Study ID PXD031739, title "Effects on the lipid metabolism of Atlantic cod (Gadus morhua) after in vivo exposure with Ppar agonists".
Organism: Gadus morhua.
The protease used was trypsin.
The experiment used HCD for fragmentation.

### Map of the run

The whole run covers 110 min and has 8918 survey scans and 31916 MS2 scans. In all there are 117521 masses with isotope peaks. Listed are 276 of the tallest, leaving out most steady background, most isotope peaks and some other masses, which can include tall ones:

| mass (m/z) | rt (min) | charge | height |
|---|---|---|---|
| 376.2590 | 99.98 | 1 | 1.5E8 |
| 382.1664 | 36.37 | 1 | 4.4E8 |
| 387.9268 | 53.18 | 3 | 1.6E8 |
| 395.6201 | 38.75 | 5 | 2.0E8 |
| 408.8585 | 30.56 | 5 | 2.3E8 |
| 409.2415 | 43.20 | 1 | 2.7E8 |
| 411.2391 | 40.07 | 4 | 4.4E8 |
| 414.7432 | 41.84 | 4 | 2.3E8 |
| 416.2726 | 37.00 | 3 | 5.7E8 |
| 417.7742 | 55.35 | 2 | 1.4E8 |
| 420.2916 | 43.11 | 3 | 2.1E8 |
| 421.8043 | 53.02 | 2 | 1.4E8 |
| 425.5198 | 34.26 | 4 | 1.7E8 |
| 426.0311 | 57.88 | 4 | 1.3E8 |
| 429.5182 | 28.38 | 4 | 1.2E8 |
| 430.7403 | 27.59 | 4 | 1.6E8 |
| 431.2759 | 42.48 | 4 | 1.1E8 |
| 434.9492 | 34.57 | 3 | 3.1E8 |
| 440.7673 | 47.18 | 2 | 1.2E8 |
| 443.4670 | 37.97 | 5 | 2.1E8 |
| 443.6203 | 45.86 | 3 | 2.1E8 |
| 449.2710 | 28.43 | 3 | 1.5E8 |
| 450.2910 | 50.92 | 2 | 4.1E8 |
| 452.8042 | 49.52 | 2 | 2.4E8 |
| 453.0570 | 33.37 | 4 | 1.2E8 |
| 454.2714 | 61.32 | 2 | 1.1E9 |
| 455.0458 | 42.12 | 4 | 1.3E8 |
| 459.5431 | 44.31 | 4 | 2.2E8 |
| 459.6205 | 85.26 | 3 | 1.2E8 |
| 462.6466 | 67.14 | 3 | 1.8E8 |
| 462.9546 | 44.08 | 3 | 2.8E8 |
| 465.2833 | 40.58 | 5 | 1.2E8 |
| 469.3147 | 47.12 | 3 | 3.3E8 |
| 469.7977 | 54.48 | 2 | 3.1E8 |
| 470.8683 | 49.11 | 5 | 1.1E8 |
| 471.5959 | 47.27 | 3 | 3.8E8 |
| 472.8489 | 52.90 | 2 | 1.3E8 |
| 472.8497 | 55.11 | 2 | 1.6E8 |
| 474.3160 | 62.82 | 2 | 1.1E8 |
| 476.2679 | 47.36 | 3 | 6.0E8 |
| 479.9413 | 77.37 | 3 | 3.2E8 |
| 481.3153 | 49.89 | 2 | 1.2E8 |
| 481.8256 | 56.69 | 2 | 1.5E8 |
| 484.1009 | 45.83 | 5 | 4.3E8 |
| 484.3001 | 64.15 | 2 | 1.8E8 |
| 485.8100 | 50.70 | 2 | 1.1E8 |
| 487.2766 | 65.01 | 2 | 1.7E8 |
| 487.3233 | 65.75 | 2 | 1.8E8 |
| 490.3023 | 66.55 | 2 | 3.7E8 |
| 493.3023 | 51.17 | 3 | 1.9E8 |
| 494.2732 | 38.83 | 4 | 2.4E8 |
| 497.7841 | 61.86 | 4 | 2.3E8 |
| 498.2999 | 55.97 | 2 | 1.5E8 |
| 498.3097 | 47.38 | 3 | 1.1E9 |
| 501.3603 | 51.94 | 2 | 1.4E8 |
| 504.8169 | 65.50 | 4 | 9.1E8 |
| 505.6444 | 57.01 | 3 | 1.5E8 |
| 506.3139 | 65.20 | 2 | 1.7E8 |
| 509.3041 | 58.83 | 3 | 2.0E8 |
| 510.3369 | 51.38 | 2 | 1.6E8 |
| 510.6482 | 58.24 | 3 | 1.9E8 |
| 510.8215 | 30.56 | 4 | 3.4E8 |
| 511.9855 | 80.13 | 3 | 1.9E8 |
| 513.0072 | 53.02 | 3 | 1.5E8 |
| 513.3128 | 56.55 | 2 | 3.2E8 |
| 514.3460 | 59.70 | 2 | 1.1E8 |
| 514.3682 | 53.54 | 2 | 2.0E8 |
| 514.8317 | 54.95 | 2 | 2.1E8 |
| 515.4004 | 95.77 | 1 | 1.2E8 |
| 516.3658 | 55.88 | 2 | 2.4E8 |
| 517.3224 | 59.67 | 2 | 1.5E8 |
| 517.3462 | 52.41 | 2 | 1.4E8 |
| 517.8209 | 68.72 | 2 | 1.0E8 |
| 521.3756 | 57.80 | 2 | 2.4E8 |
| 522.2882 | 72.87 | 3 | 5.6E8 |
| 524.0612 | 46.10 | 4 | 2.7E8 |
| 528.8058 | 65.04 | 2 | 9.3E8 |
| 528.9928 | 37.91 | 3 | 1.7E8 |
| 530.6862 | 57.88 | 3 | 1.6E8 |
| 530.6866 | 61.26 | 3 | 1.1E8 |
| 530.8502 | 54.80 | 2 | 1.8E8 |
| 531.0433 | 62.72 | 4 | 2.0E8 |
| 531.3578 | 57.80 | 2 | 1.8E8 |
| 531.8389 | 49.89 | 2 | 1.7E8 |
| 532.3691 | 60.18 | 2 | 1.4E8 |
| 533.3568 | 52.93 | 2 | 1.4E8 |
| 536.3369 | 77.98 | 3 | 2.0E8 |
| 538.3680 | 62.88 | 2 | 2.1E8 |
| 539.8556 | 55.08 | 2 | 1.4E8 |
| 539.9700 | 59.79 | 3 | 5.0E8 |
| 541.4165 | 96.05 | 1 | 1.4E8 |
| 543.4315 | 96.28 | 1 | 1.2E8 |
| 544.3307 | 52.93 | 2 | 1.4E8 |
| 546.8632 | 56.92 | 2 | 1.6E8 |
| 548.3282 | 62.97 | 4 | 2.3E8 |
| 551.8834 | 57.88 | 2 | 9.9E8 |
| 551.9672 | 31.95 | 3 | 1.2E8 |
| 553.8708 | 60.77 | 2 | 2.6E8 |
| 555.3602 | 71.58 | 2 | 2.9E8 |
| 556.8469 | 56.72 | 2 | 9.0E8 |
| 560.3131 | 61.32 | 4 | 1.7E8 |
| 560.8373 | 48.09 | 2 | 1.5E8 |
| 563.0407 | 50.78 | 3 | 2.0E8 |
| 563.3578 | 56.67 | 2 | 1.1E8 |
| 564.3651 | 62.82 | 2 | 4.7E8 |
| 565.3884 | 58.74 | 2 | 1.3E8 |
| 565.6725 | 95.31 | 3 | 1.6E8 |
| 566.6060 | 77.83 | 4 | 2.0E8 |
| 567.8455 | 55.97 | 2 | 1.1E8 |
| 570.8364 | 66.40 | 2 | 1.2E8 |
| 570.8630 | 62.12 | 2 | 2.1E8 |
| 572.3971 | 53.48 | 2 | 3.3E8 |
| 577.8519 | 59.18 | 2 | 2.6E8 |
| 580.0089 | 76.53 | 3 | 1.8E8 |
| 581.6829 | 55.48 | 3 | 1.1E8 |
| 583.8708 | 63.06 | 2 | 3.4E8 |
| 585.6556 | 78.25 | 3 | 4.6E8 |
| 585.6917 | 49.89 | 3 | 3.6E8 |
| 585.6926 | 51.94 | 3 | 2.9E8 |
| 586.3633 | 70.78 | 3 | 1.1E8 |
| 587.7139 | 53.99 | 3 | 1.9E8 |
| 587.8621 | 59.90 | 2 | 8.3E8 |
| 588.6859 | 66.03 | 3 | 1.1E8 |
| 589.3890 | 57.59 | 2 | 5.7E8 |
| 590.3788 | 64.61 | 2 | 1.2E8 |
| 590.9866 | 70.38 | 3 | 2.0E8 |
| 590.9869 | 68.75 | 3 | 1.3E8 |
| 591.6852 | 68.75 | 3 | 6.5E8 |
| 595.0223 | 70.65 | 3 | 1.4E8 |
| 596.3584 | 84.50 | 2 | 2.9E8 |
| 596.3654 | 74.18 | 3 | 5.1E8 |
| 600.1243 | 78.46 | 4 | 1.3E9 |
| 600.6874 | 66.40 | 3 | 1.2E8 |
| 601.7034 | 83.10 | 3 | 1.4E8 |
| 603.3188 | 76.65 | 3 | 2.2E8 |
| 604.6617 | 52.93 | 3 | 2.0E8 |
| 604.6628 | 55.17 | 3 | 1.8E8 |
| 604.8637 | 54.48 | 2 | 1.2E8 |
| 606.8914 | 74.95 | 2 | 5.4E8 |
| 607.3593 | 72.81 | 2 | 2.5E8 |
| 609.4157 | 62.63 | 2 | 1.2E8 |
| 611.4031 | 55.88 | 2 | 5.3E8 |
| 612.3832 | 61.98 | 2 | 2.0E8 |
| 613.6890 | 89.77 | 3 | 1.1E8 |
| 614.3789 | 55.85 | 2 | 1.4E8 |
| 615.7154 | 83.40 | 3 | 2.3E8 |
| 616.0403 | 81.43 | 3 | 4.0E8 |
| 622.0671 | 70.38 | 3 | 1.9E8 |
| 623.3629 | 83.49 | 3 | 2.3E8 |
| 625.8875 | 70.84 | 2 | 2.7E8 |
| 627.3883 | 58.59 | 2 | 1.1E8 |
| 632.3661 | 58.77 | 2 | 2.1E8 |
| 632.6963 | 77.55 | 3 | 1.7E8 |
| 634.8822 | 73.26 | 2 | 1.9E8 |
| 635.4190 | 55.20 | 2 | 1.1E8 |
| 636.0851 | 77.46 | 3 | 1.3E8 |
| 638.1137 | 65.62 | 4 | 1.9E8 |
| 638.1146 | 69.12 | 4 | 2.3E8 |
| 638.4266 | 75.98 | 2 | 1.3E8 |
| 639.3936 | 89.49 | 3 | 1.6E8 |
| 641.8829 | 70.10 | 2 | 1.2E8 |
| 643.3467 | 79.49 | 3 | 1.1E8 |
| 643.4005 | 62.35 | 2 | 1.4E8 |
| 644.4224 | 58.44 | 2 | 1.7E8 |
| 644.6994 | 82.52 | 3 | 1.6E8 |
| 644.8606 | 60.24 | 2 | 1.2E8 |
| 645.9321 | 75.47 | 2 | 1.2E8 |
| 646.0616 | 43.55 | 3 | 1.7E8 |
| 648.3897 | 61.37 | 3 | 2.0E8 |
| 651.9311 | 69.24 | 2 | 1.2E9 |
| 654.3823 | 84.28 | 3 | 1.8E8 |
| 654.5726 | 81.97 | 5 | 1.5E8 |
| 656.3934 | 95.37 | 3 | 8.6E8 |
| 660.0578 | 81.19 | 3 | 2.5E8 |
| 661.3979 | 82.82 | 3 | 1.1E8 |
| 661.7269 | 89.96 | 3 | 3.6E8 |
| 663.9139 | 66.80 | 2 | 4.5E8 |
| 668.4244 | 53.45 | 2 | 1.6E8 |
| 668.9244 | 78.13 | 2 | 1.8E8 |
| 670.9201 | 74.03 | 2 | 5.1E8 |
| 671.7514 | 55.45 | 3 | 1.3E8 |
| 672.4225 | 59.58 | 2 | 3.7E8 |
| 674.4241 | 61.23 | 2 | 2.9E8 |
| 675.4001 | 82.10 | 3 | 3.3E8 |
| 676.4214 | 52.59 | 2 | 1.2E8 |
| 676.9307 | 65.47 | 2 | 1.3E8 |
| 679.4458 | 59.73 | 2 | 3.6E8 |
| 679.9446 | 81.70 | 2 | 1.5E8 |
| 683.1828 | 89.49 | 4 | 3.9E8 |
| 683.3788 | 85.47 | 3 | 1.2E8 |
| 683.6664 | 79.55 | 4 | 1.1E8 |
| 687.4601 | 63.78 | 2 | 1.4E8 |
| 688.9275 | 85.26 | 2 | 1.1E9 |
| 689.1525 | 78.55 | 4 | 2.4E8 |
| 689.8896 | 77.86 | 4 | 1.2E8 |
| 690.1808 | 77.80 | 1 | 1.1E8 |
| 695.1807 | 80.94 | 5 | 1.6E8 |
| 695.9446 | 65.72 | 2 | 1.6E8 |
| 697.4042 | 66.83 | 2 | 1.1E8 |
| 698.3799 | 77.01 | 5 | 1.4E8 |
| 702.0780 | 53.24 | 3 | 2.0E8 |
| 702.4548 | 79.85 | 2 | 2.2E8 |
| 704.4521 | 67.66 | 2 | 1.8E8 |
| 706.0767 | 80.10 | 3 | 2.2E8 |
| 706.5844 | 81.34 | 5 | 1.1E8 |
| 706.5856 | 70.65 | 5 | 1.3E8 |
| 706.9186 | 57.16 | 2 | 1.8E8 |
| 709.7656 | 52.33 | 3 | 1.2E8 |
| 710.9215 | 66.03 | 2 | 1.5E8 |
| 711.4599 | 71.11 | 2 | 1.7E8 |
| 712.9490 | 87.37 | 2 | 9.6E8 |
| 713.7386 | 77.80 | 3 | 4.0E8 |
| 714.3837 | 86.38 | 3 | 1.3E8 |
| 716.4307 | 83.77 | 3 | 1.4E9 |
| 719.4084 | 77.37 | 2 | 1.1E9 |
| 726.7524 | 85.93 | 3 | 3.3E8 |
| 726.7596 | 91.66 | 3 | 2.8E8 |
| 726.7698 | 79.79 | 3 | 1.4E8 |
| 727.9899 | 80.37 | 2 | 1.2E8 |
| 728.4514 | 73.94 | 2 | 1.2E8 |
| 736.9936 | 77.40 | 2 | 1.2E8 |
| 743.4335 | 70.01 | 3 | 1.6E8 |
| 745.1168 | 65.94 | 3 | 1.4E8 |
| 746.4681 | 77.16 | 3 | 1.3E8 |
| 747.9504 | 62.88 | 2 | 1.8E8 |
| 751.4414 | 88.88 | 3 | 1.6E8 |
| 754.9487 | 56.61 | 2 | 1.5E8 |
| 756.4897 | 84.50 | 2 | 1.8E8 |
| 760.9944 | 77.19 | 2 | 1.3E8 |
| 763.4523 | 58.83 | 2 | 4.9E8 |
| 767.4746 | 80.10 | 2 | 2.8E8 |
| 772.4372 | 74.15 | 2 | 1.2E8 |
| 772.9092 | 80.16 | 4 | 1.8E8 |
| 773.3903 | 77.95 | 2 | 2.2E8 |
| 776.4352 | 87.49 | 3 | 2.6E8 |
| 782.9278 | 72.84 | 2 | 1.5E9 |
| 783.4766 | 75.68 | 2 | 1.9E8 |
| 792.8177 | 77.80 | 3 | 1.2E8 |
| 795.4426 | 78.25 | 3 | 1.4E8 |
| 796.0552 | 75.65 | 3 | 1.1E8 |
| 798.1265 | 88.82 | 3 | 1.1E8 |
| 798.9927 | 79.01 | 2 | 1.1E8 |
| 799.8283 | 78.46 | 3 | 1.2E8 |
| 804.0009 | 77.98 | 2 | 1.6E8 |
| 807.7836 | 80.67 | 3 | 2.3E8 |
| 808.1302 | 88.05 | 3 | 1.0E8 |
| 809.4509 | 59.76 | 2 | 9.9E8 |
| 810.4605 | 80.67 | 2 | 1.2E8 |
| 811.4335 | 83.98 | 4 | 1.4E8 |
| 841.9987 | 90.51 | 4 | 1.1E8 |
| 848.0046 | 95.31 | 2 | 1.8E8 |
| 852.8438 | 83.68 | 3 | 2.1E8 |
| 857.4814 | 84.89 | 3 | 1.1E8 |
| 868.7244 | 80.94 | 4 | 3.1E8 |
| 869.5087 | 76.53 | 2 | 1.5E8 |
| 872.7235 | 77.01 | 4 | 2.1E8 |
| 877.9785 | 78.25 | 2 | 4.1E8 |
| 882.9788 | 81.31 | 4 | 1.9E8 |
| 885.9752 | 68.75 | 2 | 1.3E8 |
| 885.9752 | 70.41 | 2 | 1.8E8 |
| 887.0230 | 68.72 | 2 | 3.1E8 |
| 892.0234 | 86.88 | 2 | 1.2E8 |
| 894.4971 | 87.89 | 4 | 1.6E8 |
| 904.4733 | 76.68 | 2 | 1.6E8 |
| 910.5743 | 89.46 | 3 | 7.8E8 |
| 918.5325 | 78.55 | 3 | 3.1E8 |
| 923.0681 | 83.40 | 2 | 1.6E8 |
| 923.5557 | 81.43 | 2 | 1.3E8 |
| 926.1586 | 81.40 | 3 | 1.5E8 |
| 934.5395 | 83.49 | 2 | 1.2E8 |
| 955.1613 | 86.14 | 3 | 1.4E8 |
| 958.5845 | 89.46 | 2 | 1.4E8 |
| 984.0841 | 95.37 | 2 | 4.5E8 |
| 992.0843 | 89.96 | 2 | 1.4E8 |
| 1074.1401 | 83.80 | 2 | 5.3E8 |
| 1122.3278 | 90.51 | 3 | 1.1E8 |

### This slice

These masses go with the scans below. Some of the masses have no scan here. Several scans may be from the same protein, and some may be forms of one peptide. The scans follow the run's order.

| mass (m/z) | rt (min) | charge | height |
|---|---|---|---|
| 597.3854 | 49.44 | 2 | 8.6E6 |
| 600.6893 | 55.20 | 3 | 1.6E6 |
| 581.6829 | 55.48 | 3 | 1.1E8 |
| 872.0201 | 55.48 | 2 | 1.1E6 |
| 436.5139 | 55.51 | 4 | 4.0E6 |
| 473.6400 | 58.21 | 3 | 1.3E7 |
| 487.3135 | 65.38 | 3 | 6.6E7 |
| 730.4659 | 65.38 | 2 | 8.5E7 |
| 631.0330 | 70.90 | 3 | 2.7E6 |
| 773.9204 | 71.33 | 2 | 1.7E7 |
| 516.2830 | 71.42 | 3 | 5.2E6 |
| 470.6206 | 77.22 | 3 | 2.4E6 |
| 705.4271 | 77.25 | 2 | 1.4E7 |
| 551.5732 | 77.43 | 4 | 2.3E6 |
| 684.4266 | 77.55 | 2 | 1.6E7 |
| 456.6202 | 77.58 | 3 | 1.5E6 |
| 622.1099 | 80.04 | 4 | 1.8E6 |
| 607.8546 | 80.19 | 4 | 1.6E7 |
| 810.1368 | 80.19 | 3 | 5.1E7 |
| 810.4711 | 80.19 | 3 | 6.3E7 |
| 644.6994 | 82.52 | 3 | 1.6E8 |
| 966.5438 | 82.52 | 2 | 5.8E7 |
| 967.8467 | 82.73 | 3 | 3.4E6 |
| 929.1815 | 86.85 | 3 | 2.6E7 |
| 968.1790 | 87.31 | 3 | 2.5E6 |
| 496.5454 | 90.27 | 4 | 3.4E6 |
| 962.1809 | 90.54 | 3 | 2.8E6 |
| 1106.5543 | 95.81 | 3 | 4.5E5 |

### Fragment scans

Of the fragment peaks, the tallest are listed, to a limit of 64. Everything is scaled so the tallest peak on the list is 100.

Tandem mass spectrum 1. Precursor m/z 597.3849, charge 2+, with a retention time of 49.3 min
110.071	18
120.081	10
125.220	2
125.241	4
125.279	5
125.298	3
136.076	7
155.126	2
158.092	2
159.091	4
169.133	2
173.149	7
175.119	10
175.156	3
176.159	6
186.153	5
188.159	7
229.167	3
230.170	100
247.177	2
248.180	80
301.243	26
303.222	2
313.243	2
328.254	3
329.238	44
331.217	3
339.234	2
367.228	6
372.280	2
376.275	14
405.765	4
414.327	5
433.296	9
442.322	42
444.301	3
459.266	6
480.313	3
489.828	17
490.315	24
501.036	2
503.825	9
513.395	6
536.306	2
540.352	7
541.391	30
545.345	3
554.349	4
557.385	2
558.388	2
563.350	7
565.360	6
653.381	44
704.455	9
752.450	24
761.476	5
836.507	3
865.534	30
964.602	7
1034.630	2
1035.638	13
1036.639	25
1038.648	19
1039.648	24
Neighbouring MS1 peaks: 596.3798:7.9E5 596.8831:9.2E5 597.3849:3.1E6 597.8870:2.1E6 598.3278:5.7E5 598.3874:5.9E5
Explained peaks:
mz,ion
136.08,Imm-Y
230.17,intact tag
301.24,a1
329.24,b1
376.28,y1
414.33,a2
433.30,y2
442.32,b2
490.32,y3
513.40,a3
541.39,b3
653.38,y4
704.46,b4
752.45,y5
761.48,b5
865.53,y6
Possible peptides:
- [TMT6plex]-VLVYGGK[TMT6plex] (99%)

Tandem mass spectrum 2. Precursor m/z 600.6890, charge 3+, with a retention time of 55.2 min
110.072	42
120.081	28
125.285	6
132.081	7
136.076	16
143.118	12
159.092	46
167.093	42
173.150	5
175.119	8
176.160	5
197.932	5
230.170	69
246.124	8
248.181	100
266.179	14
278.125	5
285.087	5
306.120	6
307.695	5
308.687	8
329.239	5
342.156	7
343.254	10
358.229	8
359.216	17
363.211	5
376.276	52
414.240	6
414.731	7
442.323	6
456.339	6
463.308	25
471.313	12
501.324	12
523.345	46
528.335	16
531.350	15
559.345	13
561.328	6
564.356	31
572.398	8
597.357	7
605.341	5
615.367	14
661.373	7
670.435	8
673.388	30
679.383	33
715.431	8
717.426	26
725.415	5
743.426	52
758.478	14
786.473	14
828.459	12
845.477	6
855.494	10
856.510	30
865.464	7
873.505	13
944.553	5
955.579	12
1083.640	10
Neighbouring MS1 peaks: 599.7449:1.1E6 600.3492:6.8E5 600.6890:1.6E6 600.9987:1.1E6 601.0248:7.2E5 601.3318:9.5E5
Explained peaks:
mz,ion
110.07,Imm-H
120.08,Imm-F
230.17,intact tag
358.23,b2
359.22,y3(2+)
376.28,y1
414.73,y4-NH3(2+)
471.31,b3
523.35,y2
528.34,b4
597.36,b5-H2O
615.37,b5
715.43,a6
717.43,y3
725.42,b6-H2O
743.43,b6
828.46,y4-NH3
845.48,y4
856.51,b7
944.55,y5
955.58,b8
1083.64,b9
Possible peptides:
- [TMT6plex]-GALGSQLVQH[Carbamidomethyl]FK[TMT6plex] (90%)

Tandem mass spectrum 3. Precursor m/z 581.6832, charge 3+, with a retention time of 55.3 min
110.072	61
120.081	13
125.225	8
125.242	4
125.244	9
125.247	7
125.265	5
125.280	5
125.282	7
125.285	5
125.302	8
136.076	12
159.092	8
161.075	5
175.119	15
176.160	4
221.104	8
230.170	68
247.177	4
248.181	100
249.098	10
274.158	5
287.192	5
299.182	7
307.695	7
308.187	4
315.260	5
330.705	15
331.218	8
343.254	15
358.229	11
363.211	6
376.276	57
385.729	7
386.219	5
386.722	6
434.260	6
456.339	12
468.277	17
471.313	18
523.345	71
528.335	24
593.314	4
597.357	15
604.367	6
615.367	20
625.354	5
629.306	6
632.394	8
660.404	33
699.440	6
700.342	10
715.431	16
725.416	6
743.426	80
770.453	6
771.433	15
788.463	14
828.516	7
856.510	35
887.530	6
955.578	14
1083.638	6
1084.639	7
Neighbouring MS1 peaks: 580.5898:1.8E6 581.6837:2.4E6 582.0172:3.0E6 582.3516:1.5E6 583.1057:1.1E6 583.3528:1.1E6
Against scan 2, this peptide measures about 57.02 Da lighter. Recurring here: scan 2's b4, b5, b6, b7, b8, b9, y1 and y2. Shifted by that mass, divided by the ion's charge: scan 2's y3 to 660.40, y3(2+) to 330.71, y4 to 788.46, y5 to 887.53.
Explained peaks:
mz,ion
110.07,Imm-H
120.08,Imm-F
230.17,intact tag
287.19,b1
330.71,y3(2+)
358.23,b2
376.28,y1
386.22,y4-NH3(2+)
471.31,b3
523.35,y2
528.34,b4
597.36,b5-H2O
615.37,b5
660.40,y3
715.43,a6
725.42,b6-H2O
743.43,b6
770.45,y4-H2O
771.43,y4-NH3
788.46,y4
828.52,a7
856.51,b7
887.53,y5
955.58,b8
1083.64,b9
1084.64,b9 13C
Possible peptides:
- [TMT6plex]-GALGSQLVQHFK[TMT6plex] (99%)

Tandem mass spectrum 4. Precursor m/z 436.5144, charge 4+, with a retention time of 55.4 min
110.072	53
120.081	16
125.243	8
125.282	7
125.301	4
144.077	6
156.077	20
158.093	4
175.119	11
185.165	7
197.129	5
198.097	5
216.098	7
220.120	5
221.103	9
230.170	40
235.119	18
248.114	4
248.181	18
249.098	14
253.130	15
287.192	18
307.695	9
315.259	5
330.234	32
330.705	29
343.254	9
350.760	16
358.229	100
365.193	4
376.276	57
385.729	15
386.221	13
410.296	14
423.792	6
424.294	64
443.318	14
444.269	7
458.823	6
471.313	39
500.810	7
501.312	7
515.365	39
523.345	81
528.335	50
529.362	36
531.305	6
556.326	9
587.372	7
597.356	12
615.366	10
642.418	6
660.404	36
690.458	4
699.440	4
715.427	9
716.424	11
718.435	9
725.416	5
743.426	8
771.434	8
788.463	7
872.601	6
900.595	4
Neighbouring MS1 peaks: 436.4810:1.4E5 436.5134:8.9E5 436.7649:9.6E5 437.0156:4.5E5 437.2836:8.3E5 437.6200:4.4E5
The same neutral mass as scan 3, at another charge and at about the same time. The peaks in common include scan 3's b4, b5, b6, y1, y2, y3, y3(2+) and y4.
Explained peaks:
mz,ion
110.07,Imm-H
120.08,Imm-F
216.10,internal SQ
230.17,intact tag
287.19,b1
330.23,a2
330.71,y3(2+)
358.23,b2
365.19,internal VQH
376.28,y1
386.22,y4-NH3(2+)
443.32,a3
444.27,y5(2+)
471.31,b3
500.81,y6(2+)
501.31,y6(2+) 13C
523.35,y2
528.34,b4
556.33,y7-NH3(2+)
587.37,a5
597.36,b5-H2O
615.37,b5
660.40,y3
715.43,a6
725.42,b6-H2O
743.43,b6
771.43,y4-NH3
788.46,y4
Possible peptides:
- [TMT6plex]-GALGSQLVQHFK[TMT6plex] (99%)

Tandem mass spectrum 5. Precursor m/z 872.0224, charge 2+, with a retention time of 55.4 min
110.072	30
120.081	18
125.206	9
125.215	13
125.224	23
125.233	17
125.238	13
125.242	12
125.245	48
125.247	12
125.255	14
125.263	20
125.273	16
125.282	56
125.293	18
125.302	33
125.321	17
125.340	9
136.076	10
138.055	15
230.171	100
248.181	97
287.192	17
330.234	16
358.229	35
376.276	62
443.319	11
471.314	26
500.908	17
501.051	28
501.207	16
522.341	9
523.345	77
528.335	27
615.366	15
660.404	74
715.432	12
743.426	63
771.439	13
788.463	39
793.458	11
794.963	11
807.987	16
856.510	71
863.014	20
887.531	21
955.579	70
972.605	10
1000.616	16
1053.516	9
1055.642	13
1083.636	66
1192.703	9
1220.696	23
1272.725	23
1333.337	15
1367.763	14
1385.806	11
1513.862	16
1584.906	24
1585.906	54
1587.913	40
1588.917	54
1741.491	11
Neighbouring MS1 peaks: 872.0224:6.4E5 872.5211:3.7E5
The same neutral mass as scan 4, in a different charge state and at about the same time. Recurring here: scan 4's b3, b4, b5, b6, y1, y2, y3 and y4.
Explained peaks:
mz,ion
110.07,Imm-H
120.08,Imm-F
230.17,intact tag
287.19,b1
330.23,a2
358.23,b2
376.28,y1
443.32,a3
471.31,b3
523.35,y2
528.34,b4
615.37,b5
660.40,y3
715.43,a6
743.43,b6
771.44,y4-NH3
788.46,y4
856.51,b7
863.01,parent-H2O(2+)
887.53,y5
955.58,b8
1000.62,y6
1055.64,a9
1083.64,b9
1192.70,a10
1220.70,b10
1272.73,y9
1367.76,b11
1385.81,y10
Possible peptides:
- [TMT6plex]-GALGSQLVQHFK[TMT6plex] (99%)

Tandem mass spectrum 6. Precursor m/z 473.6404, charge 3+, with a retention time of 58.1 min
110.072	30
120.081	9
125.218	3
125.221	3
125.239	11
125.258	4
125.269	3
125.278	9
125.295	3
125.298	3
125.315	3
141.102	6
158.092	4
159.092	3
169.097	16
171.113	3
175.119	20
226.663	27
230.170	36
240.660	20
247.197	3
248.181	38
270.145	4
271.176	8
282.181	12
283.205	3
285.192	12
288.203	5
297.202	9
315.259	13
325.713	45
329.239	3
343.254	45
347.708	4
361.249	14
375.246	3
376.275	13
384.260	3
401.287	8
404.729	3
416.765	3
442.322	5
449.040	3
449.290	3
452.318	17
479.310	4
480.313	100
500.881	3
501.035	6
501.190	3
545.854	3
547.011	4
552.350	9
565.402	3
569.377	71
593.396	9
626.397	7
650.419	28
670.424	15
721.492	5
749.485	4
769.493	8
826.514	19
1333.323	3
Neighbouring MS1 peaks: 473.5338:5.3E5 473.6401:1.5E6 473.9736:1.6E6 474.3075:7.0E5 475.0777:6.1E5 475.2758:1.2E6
Explained peaks:
mz,ion
110.07,Imm-H
141.10,internal PA-CO
158.09,y1-NH3
169.10,internal PA
171.11,internal LG
175.12,y1
230.17,intact tag
240.66,b2(2+)
270.15,internal TPA
271.18,y2-NH3
282.18,internal PAI
285.19,y5(2+)
288.20,y2
297.20,b3(2+)
315.26,a1
325.71,b4(2+)
343.25,b1
375.25,b5(2+)
384.26,y3-NH3
401.29,y3
416.77,b6-H2O(2+)
452.32,a2
480.31,b2
552.35,y5-NH3
565.40,a3
569.38,y5
593.40,b3
650.42,b4
670.42,y6
721.49,a5
749.49,b5
769.49,y7
826.51,y8
Possible peptides:
- [TMT6plex]-LHLGVTPAILR (99%)

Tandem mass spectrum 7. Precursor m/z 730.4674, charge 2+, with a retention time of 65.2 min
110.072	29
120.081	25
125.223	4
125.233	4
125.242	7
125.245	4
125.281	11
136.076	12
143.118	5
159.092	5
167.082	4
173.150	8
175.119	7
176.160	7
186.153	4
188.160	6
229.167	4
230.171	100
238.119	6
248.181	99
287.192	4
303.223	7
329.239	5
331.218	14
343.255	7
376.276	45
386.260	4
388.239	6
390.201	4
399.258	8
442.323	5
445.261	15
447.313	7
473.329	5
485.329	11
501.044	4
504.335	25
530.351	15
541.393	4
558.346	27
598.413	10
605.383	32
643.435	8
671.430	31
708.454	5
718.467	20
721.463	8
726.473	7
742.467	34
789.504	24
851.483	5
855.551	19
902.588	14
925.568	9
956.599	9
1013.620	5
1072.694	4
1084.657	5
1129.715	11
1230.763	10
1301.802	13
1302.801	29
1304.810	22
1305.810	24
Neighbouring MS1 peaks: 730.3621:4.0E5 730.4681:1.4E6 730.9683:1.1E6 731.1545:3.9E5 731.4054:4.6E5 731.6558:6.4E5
Explained peaks:
mz,ion
230.17,intact tag
303.22,a1
331.22,b1
376.28,y1
388.24,b2
399.26,internal LALT
445.26,b3
447.31,y2
504.34,y3
530.35,a4
558.35,b4
605.38,y4
643.44,a5
671.43,b5
718.47,y5
721.46,parent-H2O(2+)
742.47,b6
789.50,y6
855.55,b7
902.59,y7
956.60,b8
1013.62,b9
1072.69,y9
1084.66,b10
1129.72,y10
Possible peptides:
- [TMT6plex]-TGGLLALTGAK[TMT6plex] (99%)

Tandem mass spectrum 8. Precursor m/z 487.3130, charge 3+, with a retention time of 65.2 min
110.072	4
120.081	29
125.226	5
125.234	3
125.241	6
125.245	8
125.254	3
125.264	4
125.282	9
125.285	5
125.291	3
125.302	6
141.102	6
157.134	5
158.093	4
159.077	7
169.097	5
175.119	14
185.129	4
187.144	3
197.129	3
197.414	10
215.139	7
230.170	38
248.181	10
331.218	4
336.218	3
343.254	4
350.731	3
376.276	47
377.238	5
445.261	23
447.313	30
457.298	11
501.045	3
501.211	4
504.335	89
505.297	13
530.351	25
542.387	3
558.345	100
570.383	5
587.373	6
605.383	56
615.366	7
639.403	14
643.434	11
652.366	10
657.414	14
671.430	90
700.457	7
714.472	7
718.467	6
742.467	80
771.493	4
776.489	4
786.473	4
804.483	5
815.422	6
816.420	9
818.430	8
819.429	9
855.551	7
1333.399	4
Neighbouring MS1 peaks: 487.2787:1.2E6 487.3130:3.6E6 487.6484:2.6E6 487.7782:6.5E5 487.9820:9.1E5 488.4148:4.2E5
Same neutral mass as scan 7, in a different charge state and at about the same time. Shared peaks include scan 7's b5, b6, b7, y1, y2, y3, y4 and y5.
Explained peaks:
mz,ion
157.13,internal LA-CO
159.08,internal TG
185.13,internal LA
187.14,internal LT-CO
197.13,internal LT-H2O
215.14,internal LT
230.17,intact tag
331.22,b1
350.73,y5-H2O(2+)
376.28,y1
445.26,b3
447.31,y2
504.34,y3
530.35,a4
558.35,b4
587.37,y4-H2O
605.38,y4
643.43,a5
671.43,b5
700.46,y5-H2O
714.47,a6
718.47,y5
742.47,b6
771.49,y6-H2O
855.55,b7
Possible peptides:
- [TMT6plex]-TGGLLALTGAK[TMT6plex] (99%)

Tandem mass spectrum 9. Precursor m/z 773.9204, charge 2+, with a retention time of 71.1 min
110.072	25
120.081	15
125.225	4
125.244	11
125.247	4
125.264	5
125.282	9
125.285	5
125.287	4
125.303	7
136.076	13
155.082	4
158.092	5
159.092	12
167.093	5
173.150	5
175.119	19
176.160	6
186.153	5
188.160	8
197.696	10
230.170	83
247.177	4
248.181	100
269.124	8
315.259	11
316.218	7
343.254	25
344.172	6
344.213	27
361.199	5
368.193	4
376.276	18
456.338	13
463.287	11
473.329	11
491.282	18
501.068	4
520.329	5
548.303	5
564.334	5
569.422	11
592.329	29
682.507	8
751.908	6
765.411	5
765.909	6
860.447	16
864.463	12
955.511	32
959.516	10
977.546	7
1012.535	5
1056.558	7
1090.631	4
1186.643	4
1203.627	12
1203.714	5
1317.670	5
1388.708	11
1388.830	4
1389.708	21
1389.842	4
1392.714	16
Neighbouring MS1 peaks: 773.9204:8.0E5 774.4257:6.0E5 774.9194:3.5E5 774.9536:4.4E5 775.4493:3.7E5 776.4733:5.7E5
Explained peaks:
mz,ion
120.08,Imm-F
158.09,y1-NH3
159.09,Imm-W
175.12,y1
230.17,intact tag
269.12,internal PGN
316.22,a1
344.17,y2-NH3
344.21,b1
361.20,y2
368.19,internal PGNV
463.29,a2
491.28,b2
564.33,a3
592.33,b3
765.41,parent-NH3(2+)
765.91,parent-NH3(2+) 13C
860.45,b6
955.51,y8
959.52,b7
1056.56,y9
1186.64,b9
1203.63,y10
Possible peptides:
- [TMT6plex]-NFTPGNVLNWR (99%)

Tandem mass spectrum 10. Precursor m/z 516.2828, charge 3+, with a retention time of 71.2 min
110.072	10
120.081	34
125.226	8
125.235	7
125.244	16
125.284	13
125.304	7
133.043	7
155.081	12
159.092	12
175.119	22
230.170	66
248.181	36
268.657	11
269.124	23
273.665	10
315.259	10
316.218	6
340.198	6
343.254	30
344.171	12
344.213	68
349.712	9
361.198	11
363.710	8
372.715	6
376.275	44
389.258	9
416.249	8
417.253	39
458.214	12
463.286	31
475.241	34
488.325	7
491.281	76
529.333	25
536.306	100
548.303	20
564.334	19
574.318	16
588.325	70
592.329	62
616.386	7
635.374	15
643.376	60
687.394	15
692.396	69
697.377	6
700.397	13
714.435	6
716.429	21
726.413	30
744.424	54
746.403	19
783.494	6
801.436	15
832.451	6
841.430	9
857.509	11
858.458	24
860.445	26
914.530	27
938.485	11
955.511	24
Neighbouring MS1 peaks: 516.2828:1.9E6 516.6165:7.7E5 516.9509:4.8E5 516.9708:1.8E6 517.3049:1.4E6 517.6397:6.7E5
The same neutral mass as scan 9, in a different charge state and at about the same time. The peaks in common include that scan's b1, b2, b3, b6, y1, y2 and y8.
Explained peaks:
mz,ion
120.08,Imm-F
155.08,internal PG
159.09,Imm-W
175.12,y1
230.17,intact tag
269.12,internal PGN
316.22,a1
344.17,y2-NH3
344.21,b1
361.20,y2
458.21,y3-NH3
463.29,a2
475.24,y3
491.28,b2
564.33,a3
574.32,b3-H2O
588.33,y4
592.33,b3
687.39,y5
746.40,b5
801.44,y6
832.45,a6
841.43,y7-NH3
858.46,y7
860.45,b6
938.49,y8-NH3
955.51,y8
Possible peptides:
- [TMT6plex]-NFTPGNVLNWR (99%)
Likely also present: [TMT6plex]-LWNTLGVC[Carbamidomethyl]K[TMT6plex] (3+, m/z 516.97): y1 376.28, b2 529.33, y2 536.31, y3 635.37, b3 643.38, y4 692.40, b4 744.42, b5 857.51, b6 914.53

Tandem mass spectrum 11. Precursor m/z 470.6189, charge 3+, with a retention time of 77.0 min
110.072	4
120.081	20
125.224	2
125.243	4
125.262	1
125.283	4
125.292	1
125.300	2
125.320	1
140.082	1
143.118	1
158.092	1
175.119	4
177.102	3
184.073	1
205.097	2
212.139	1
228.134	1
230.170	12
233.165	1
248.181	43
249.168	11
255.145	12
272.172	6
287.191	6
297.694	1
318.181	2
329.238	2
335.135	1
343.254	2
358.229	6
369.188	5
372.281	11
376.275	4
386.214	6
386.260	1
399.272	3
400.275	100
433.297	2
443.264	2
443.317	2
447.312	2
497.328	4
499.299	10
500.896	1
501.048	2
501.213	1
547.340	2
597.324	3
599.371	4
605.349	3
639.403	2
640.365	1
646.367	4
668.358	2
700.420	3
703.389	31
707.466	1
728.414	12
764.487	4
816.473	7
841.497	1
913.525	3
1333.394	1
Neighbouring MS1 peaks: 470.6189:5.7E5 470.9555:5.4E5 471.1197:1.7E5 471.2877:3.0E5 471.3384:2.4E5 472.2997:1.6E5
Explained peaks:
mz,ion
120.08,Imm-F
158.09,y1-NH3
175.12,y1
177.10,internal GF-CO
205.10,internal GF
228.13,internal LN
230.17,intact tag
255.15,y2-NH3
272.17,y2
287.19,b1
318.18,internal LGF
369.19,y3-NH3
372.28,a2
386.21,y3
400.28,b2
497.33,b3
499.30,y4
646.37,y5
703.39,y6
707.47,b5
764.49,b6
816.47,y7
913.53,y8
Possible peptides:
- [TMT6plex]-GLPPLGFLNPR (99%)

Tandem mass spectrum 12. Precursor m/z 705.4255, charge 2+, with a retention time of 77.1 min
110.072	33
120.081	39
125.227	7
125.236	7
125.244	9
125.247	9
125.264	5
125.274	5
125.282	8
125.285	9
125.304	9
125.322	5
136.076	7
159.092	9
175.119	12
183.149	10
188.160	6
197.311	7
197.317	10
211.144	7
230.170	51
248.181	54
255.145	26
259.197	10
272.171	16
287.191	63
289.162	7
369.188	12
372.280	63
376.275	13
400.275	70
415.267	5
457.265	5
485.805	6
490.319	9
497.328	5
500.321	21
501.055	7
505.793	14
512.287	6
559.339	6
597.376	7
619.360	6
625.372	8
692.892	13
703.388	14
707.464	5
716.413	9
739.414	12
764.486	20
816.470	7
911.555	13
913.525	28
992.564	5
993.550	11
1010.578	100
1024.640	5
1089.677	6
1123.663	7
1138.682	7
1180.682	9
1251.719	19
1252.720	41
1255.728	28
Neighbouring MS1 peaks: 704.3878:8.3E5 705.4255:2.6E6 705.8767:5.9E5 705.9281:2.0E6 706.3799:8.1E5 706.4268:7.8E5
Same neutral mass as scan 11, at another charge and at about the same time. Shared peaks include scan 11's b3, b5, b6, y1, y2, y6, y7 and y8.
Explained peaks:
mz,ion
120.08,Imm-F
175.12,y1
183.15,internal LP-CO
211.14,internal LP
230.17,intact tag
255.15,y2-NH3
259.20,a1
272.17,y2
287.19,b1
369.19,y3-NH3
372.28,a2
400.28,b2
457.27,y8(2+)
497.33,b3
505.79,y9(2+)
512.29,internal PPLGF
625.37,internal PPLGFL
703.39,y6
707.46,b5
764.49,b6
816.47,y7
911.56,b7
913.53,y8
993.55,y9-NH3
1010.58,y9
1024.64,b8
1123.66,y10
1138.68,b9
Possible peptides:
- [TMT6plex]-GLPPLGFLNPR (99%)

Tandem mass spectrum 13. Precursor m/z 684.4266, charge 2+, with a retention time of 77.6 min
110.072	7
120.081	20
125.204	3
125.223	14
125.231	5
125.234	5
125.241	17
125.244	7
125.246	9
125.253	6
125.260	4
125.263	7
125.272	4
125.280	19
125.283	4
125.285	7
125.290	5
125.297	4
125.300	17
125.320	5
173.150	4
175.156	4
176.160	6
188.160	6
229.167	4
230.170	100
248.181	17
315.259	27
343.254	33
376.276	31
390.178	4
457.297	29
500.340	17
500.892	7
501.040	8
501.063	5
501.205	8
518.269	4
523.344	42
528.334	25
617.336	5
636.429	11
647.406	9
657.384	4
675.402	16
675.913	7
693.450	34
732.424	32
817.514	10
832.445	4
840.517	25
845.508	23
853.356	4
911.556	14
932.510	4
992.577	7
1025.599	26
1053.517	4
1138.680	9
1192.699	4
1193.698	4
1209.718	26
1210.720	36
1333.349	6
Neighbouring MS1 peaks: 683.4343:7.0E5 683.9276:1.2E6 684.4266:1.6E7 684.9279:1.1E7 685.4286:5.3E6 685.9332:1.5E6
Explained peaks:
mz,ion
120.08,Imm-F
230.17,intact tag
315.26,a1
343.25,b1
376.28,y1
390.18,internal NAFG
457.30,b2
500.34,a3
523.34,y2
528.33,b3
636.43,y3
647.41,a4
675.40,b4
675.91,parent-NH3(2+)
693.45,y4
732.42,b5
817.51,a6
840.52,y5
845.51,b6
911.56,y6
992.58,b7
1025.60,y7
Possible peptides:
- [TMT6plex]-INAFGIFK[TMT6plex] (99%)

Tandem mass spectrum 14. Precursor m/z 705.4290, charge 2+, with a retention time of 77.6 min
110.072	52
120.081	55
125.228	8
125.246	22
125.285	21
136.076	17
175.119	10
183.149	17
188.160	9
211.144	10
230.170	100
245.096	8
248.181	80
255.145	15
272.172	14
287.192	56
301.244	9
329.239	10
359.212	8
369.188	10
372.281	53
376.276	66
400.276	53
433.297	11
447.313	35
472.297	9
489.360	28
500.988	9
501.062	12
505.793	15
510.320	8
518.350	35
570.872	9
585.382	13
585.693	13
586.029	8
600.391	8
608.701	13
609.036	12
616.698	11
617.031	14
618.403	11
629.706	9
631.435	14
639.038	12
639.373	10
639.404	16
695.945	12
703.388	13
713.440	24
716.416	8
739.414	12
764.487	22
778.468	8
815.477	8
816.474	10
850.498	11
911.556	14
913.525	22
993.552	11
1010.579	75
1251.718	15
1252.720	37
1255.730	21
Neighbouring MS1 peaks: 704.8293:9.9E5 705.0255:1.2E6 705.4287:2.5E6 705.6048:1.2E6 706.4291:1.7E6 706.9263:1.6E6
Same precursor as scan 12. The peaks in common include that scan's b7, y1, y2, y6, y7, y8, y9 and y9(2+).
Explained peaks:
mz,ion
120.08,Imm-F
175.12,y1
230.17,intact tag
255.15,y2-NH3
272.17,y2
287.19,b1
369.19,y3-NH3
372.28,a2
400.28,b2
505.79,y9(2+)
703.39,y6
764.49,b6
816.47,y7
911.56,b7
913.53,y8
993.55,y9-NH3
1010.58,y9
Possible peptides:
- [TMT6plex]-GLPPLGFLNPR (99%)

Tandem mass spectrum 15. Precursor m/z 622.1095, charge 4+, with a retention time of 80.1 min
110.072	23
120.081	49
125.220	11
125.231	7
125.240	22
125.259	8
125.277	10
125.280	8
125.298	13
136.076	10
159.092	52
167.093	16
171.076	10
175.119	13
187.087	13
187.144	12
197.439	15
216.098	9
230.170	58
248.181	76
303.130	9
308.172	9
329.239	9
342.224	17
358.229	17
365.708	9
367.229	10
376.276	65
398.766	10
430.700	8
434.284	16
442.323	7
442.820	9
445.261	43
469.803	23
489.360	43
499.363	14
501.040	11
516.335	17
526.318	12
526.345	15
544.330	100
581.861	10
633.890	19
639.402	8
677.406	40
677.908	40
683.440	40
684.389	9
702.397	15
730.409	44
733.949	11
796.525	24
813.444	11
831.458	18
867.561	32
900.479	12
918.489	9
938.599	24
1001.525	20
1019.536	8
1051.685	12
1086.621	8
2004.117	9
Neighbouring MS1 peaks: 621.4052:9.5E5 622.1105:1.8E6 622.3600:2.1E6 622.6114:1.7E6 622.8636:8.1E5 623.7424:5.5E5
Explained peaks:
mz,ion
110.07,Imm-H
159.09,Imm-W
216.10,internal SQ
230.17,intact tag
303.13,internal SSQ
308.17,internal LH[Carbamidomethyl]
342.22,y3(2+)
358.23,b1
376.28,y1
398.77,y4(2+)
434.28,y5(2+)
445.26,b2
469.80,y6(2+)
489.36,y2
516.34,a3
526.32,b3-H2O
526.35,y7(2+)
544.33,b3
581.86,y8-NH3(2+)
633.89,y9(2+)
677.41,y10(2+)
677.91,y10(2+) 13C
683.44,y3
730.41,b4
733.95,y11(2+)
796.53,y4
813.44,b5-H2O
831.46,b5
867.56,y5
900.48,b6-H2O
918.49,b6
938.60,y6
1001.53,b7-H2O
1019.54,b7
1051.69,y7
Possible peptides:
- [TMT6plex]-QSVWTSTISSQLAALH[Carbamidomethyl]LK[TMT6plex] (90%)

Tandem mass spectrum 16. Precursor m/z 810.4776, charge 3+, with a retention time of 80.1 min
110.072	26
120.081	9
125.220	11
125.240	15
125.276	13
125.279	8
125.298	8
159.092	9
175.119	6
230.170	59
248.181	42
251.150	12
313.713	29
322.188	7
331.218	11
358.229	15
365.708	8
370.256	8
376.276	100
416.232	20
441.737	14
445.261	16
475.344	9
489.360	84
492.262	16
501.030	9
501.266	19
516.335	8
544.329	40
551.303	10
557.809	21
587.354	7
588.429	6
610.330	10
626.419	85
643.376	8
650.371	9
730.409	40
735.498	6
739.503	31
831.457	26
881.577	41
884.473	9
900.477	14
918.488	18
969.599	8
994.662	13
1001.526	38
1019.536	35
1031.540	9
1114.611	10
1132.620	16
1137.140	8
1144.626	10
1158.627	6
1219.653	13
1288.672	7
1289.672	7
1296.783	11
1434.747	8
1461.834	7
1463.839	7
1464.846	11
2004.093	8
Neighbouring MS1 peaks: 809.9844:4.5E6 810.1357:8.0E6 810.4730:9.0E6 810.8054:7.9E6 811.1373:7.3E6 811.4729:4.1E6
Explained peaks:
mz,ion
110.07,Imm-H
159.09,Imm-W
230.17,intact tag
251.15,internal LH
313.71,y3(2+)
322.19,internal ALH
358.23,b1
370.26,y4(2+)
376.28,y1
445.26,b2
489.36,y2
516.34,a3
544.33,b3
626.42,y3
730.41,b4
739.50,y4
831.46,b5
881.58,y6
900.48,b6-H2O
918.49,b6
994.66,y7
1001.53,b7-H2O
1019.54,b7
1114.61,b8-H2O
1132.62,b8
1219.65,b9
1288.67,b10-H2O
1289.67,b10-H2O 13C
1296.78,y10
1434.75,b11
Possible peptides:
- [TMT6plex]-QSVWTSTISSQLAALHLK[TMT6plex] at M+1 (90%)

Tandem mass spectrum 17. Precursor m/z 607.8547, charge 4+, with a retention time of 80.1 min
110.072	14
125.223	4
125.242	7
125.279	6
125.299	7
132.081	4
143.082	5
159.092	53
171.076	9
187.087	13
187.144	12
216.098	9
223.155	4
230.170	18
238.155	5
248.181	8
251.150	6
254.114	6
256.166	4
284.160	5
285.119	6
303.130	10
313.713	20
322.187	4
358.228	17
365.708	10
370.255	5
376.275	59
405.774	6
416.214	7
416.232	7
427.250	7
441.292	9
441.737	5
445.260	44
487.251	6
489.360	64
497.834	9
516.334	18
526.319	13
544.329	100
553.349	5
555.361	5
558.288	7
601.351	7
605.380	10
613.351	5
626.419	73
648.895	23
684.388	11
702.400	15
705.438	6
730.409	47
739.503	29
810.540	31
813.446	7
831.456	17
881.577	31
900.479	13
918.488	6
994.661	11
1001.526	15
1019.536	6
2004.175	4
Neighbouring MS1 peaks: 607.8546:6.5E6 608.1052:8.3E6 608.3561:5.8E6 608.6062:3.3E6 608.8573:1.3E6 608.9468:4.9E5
Relative to scan 15, this peptide measures about 57.02 Da lighter. Recurring here: scan 15's b2, b3, b4, b5, b6, b7, y1 and y2. Moved by the same mass, divided by the ion's charge: scan 15's y3 to 626.42, y3(2+) to 313.71, y4 to 739.50, y4(2+) to 370.26, y5 to 810.54.
Explained peaks:
mz,ion
110.07,Imm-H
143.08,internal AA
159.09,Imm-W
216.10,internal SQ
223.16,internal LH-CO
230.17,intact tag
251.15,internal LH
256.17,internal LAA
285.12,internal SSQ-H2O
303.13,internal SSQ
313.71,y3(2+)
322.19,internal ALH
358.23,b1
370.26,y4(2+)
376.28,y1
405.77,y5(2+)
416.21,internal ISSQ
427.25,b2-H2O
441.29,y6(2+)
445.26,b2
489.36,y2
497.83,y7(2+)
516.33,a3
526.32,b3-H2O
544.33,b3
553.35,y8-NH3(2+)
605.38,y9(2+)
626.42,y3
648.90,y10(2+)
705.44,y11(2+)
730.41,b4
739.50,y4
810.54,y5
813.45,b5-H2O
831.46,b5
881.58,y6
900.48,b6-H2O
918.49,b6
994.66,y7
1001.53,b7-H2O
1019.54,b7
Possible peptides:
- [TMT6plex]-QSVWTSTISSQLAALHLK[TMT6plex] (99%)

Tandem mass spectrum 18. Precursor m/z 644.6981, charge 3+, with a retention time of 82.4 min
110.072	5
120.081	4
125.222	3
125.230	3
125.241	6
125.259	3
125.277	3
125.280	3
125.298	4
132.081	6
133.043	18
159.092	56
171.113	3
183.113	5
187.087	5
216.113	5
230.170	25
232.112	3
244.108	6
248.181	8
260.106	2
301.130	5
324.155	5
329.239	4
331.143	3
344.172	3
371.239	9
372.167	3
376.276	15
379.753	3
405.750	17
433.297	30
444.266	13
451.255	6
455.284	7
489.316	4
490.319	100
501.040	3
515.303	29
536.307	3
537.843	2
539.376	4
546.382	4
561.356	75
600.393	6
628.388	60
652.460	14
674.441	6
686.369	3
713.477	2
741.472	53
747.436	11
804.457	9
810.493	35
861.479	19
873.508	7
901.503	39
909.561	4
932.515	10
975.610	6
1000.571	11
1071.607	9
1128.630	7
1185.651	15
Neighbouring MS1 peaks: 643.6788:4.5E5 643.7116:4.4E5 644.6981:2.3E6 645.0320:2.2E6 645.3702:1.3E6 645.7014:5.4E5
Explained peaks:
mz,ion
133.04,Imm-C(cam)
159.09,Imm-W
171.11,internal VA
216.11,internal GW-CO
230.17,intact tag
232.11,internal C[Carbamidomethyl]V-CO
244.11,internal GW
260.11,internal C[Carbamidomethyl]V
301.13,internal GGW
329.24,b1
331.14,internal C[Carbamidomethyl]VA
372.17,internal AGGW
376.28,y1
433.30,y2
444.27,b2
490.32,y3
515.30,b3
561.36,y4
600.39,a4
628.39,b4
713.48,a5
741.47,b5
747.44,y5
804.46,y6
861.48,y7
873.51,a6
901.50,b6
932.52,y8
1000.57,b7
1071.61,b8
1128.63,b9
1185.65,b10
Possible peptides:
- [TMT6plex]-VDAILC[Carbamidomethyl]VAGGWAGGK[TMT6plex] (99%)

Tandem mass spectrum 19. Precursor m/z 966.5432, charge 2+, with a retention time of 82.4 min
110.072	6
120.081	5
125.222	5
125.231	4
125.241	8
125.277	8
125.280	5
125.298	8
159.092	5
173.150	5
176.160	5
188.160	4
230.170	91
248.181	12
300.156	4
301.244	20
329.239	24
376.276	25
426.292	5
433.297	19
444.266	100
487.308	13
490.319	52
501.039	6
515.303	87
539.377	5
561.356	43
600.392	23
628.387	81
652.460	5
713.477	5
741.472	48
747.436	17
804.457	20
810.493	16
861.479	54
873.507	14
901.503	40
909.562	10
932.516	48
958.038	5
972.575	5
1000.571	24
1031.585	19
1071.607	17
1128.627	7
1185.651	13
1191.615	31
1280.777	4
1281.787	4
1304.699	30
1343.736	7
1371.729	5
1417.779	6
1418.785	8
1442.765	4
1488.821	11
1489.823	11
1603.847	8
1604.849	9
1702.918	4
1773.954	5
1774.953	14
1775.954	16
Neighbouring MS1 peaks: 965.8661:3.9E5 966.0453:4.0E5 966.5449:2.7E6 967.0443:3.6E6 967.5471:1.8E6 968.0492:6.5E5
The same neutral mass as scan 18, in a different charge state and at about the same time. The peaks in common include scan 18's y1, y2, y3, y4, y5, y6, y7 and y8.
Explained peaks:
mz,ion
159.09,Imm-W
230.17,intact tag
300.16,internal DAI
301.24,a1
329.24,b1
376.28,y1
433.30,y2
444.27,b2
487.31,a3
490.32,y3
515.30,b3
561.36,y4
600.39,a4
628.39,b4
713.48,a5
741.47,b5
747.44,y5
804.46,y6
861.48,y7
873.51,a6
901.50,b6
932.52,y8
958.04,parent-NH3(2+)
972.58,a7
1000.57,b7
1031.59,y9
1071.61,b8
1128.63,b9
1185.65,b10
1191.62,y10
1304.70,y11
1343.74,a11
1371.73,b11
1417.78,y12
1418.79,y12 13C
1442.77,b12
1488.82,y13
1489.82,y13 13C
1603.85,y14
1604.85,y14 13C
Possible peptides:
- [TMT6plex]-VDAILC[Carbamidomethyl]VAGGWAGGK[TMT6plex] (99%)

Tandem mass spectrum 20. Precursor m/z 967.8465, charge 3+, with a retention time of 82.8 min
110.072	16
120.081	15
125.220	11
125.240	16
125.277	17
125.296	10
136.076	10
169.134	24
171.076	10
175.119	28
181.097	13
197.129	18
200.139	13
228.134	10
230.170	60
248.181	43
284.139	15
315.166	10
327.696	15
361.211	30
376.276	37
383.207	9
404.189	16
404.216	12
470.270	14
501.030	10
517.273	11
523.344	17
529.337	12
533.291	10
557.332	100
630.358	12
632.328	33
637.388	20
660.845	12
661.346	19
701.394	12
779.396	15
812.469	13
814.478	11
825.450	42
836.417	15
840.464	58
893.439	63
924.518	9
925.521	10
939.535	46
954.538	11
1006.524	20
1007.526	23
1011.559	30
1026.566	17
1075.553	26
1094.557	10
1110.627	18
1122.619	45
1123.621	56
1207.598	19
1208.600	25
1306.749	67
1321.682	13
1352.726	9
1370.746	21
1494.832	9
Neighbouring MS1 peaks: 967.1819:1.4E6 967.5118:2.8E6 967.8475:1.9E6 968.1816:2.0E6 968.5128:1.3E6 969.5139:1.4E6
Explained peaks:
mz,ion
175.12,y1
230.17,intact tag
361.21,b1
383.21,internal VPW
404.19,y3
517.27,y4
529.34,a3
557.33,b3
630.36,y5
701.39,y6
812.47,a5
814.48,y7
840.46,b5
939.54,b6
954.54,y9-CH4SO
1011.56,y10-CH4SO
1026.57,b7
1075.55,y10
1110.63,y11-CH4SO
1306.75,y13-CH4SO
1352.73,y13-H2O
1370.75,y13
1494.83,y15-CH4SO
Possible peptides:
- [TMT6plex]-MPVPWVSGTSASTPVVGGM[Oxidation]LALINDR at M+1 (99%)

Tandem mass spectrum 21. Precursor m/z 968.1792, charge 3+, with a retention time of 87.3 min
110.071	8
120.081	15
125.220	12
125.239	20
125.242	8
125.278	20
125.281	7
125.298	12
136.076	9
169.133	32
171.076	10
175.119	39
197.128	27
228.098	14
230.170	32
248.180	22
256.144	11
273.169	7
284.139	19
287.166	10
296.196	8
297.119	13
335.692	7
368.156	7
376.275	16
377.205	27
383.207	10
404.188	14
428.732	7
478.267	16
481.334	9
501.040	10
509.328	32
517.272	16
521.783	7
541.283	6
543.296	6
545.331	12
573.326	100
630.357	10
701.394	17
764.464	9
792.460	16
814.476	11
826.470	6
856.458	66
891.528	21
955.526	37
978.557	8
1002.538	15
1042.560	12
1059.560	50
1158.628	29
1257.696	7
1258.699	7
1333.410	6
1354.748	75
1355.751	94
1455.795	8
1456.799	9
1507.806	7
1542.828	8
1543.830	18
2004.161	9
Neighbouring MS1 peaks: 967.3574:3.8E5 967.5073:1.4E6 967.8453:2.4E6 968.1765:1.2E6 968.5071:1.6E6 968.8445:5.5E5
Explained peaks:
mz,ion
169.13,internal PV-CO
175.12,y1
197.13,internal PV
230.17,intact tag
256.14,internal PW-CO
284.14,internal PW
296.20,internal PVV
377.21,b1
383.21,internal VPW
404.19,y3
509.33,b3-CH4SO
517.27,y4
541.28,internal PVVGGM
545.33,a3
573.33,b3
630.36,y5
701.39,y6
792.46,b5-CH4SO
814.48,y7
856.46,b5
891.53,b6-CH4SO
955.53,b6
978.56,b7-CH4SO
1002.54,y9
1042.56,b7
1059.56,y10
1158.63,y11
1257.70,y12
1258.70,y12 13C
1354.75,y13
1355.75,y13 13C
1455.80,y14
1456.80,y14 13C
1542.83,y15
1543.83,y15 13C
Possible peptides:
- [TMT6plex]-M[Oxidation]PVPWVSGTSASTPVVGGMLALINDR at M+2 (99%)

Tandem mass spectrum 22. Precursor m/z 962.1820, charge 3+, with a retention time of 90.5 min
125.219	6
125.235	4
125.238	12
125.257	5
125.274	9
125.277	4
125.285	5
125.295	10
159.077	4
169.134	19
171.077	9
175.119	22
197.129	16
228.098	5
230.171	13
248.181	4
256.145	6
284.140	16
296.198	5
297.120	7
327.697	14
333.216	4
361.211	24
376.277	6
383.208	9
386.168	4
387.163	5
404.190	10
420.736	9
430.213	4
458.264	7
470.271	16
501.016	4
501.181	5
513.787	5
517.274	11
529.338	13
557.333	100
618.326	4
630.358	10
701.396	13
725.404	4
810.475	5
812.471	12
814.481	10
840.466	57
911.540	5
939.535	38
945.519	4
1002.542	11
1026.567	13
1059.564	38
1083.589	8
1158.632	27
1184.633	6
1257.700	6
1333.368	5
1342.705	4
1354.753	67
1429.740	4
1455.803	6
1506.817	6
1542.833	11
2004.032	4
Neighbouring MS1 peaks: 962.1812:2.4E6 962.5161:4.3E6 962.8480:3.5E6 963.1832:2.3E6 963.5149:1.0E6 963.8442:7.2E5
Explained peaks:
mz,ion
159.08,internal GT
169.13,internal PV-CO
175.12,y1
197.13,internal PV
230.17,intact tag
256.15,internal PW-CO
284.14,internal PW
296.20,internal PVV
333.22,a1
361.21,b1
383.21,internal VPW
387.16,y3-NH3
404.19,y3
430.21,internal WVSG
458.26,b2
517.27,y4
529.34,a3
557.33,b3
630.36,y5
701.40,y6
812.47,a5
814.48,y7
840.47,b5
911.54,a6
939.54,b6
945.52,y8
1002.54,y9
1026.57,b7
1059.56,y10
1083.59,b8
1158.63,y11
1184.63,b9
1257.70,y12
1342.71,b11
1354.75,y13
1429.74,b12
1455.80,y14
1542.83,y15
Possible peptides:
- [TMT6plex]-MPVPWVSGTSASTPVVGGMLALINDR (99%)

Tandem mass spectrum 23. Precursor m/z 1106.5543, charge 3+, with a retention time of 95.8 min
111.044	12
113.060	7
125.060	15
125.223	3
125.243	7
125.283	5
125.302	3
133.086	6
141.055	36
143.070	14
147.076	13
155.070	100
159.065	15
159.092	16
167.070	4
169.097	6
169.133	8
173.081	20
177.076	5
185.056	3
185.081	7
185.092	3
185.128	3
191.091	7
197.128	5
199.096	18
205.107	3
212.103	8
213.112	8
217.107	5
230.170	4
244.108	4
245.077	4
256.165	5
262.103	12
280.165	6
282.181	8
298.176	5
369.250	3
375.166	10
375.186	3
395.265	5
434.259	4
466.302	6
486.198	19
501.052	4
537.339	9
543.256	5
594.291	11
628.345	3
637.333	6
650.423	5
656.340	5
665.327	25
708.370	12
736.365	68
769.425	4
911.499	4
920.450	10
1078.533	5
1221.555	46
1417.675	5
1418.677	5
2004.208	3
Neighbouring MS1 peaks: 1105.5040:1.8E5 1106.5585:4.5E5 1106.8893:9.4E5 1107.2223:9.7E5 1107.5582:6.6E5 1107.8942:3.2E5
Explained peaks:
mz,ion
147.08,y1
159.09,Imm-W
230.17,intact tag
245.08,y2-NH3
256.17,internal LAA
262.10,y2
280.17,internal PVT-H2O
282.18,internal PAL
298.18,internal PVT
369.25,internal ALLA
375.17,internal PNY
375.19,y3
395.27,internal PALL
434.26,b2
466.30,internal PALLA
486.20,internal PSWD
537.34,internal PALLAA
543.26,internal PNYPA
594.29,b3
637.33,a4
656.34,internal PNYPAL
665.33,b4
708.37,a5
736.37,b5
920.45,b7
1221.56,b9
1417.68,b11
1418.68,b11 13C
Possible peptides:
- [TMT6plex]-GFC[Carbamidomethyl]AAPSWDPVTGWGTPNYPALLAALLDQ (90%)

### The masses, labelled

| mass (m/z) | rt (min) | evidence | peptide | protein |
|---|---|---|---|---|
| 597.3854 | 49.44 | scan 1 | [TMT6plex]-VLVYGGK[TMT6plex] | QDPR |
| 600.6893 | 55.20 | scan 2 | [TMT6plex]-GALGSQLVQH[Carbamidomethyl]FK[TMT6plex] | QDPR |
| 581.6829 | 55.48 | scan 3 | [TMT6plex]-GALGSQLVQHFK[TMT6plex] | QDPR |
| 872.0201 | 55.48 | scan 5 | [TMT6plex]-GALGSQLVQHFK[TMT6plex] | QDPR |
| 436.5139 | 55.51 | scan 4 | [TMT6plex]-GALGSQLVQHFK[TMT6plex] | QDPR |
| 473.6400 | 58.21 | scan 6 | [TMT6plex]-LHLGVTPAILR | tpp1 |
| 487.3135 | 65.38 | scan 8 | [TMT6plex]-TGGLLALTGAK[TMT6plex] | QDPR |
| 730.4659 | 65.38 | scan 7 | [TMT6plex]-TGGLLALTGAK[TMT6plex] | QDPR |
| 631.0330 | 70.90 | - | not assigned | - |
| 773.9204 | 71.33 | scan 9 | [TMT6plex]-NFTPGNVLNWR | Pentraxin family member (A0A8C4Z9P1) |
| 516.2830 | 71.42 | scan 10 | [TMT6plex]-NFTPGNVLNWR | Pentraxin family member (A0A8C4Z9P1) |
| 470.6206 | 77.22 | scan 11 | [TMT6plex]-GLPPLGFLNPR | tpp1 |
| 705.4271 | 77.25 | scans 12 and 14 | [TMT6plex]-GLPPLGFLNPR | tpp1 |
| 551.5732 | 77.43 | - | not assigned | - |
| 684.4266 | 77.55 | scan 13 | [TMT6plex]-INAFGIFK[TMT6plex] | Pentraxin family member (A0A8C4Z9P1) |
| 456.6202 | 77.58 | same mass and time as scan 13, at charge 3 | [TMT6plex]-INAFGIFK[TMT6plex] | Pentraxin family member (A0A8C4Z9P1) |
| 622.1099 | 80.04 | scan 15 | [TMT6plex]-QSVWTSTISSQLAALH[Carbamidomethyl]LK[TMT6plex] | QDPR |
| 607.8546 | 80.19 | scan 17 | [TMT6plex]-QSVWTSTISSQLAALHLK[TMT6plex] | QDPR |
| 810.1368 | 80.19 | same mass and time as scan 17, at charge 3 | [TMT6plex]-QSVWTSTISSQLAALHLK[TMT6plex] | QDPR |
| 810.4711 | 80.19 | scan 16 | [TMT6plex]-QSVWTSTISSQLAALHLK[TMT6plex] at M+1 | QDPR |
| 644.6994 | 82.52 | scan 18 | [TMT6plex]-VDAILC[Carbamidomethyl]VAGGWAGGK[TMT6plex] | QDPR |
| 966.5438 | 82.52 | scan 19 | [TMT6plex]-VDAILC[Carbamidomethyl]VAGGWAGGK[TMT6plex] | QDPR |
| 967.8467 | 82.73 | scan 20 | [TMT6plex]-MPVPWVSGTSASTPVVGGM[Oxidation]LALINDR at M+1 | tpp1 |
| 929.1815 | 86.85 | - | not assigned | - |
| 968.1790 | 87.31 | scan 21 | [TMT6plex]-M[Oxidation]PVPWVSGTSASTPVVGGMLALINDR at M+2 | tpp1 |
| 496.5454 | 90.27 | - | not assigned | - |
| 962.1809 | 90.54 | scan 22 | [TMT6plex]-MPVPWVSGTSASTPVVGGMLALINDR | tpp1 |
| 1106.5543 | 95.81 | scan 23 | [TMT6plex]-GFC[Carbamidomethyl]AAPSWDPVTGWGTPNYPALLAALLDQ | tpp1 |

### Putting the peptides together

- Scans 1, 2, 3, 4, 5, 7, 8, 15, 16, 17, 18 and 19: 5 peptides of Dihydropteridine reductase (QDPR, A0A8C5BYW3). These scans cover residues 150-168, 217-231 and 247-275 of its 380 residues.
- Scans 6, 11, 12, 14, 20, 21, 22 and 23: 4 peptides of Tripeptidyl-peptidase 1 (tpp1, A0A8C5BFP9). These scans cover residues 199-209, 470-495, 500-510 and 539-567 of its 567 residues.
- Scans 9, 10 and 13: 2 peptides of Pentraxin family member (LOC115554653, A0A8C4Z9P1). These scans cover residues 74-81 and 194-204 of its 225 residues.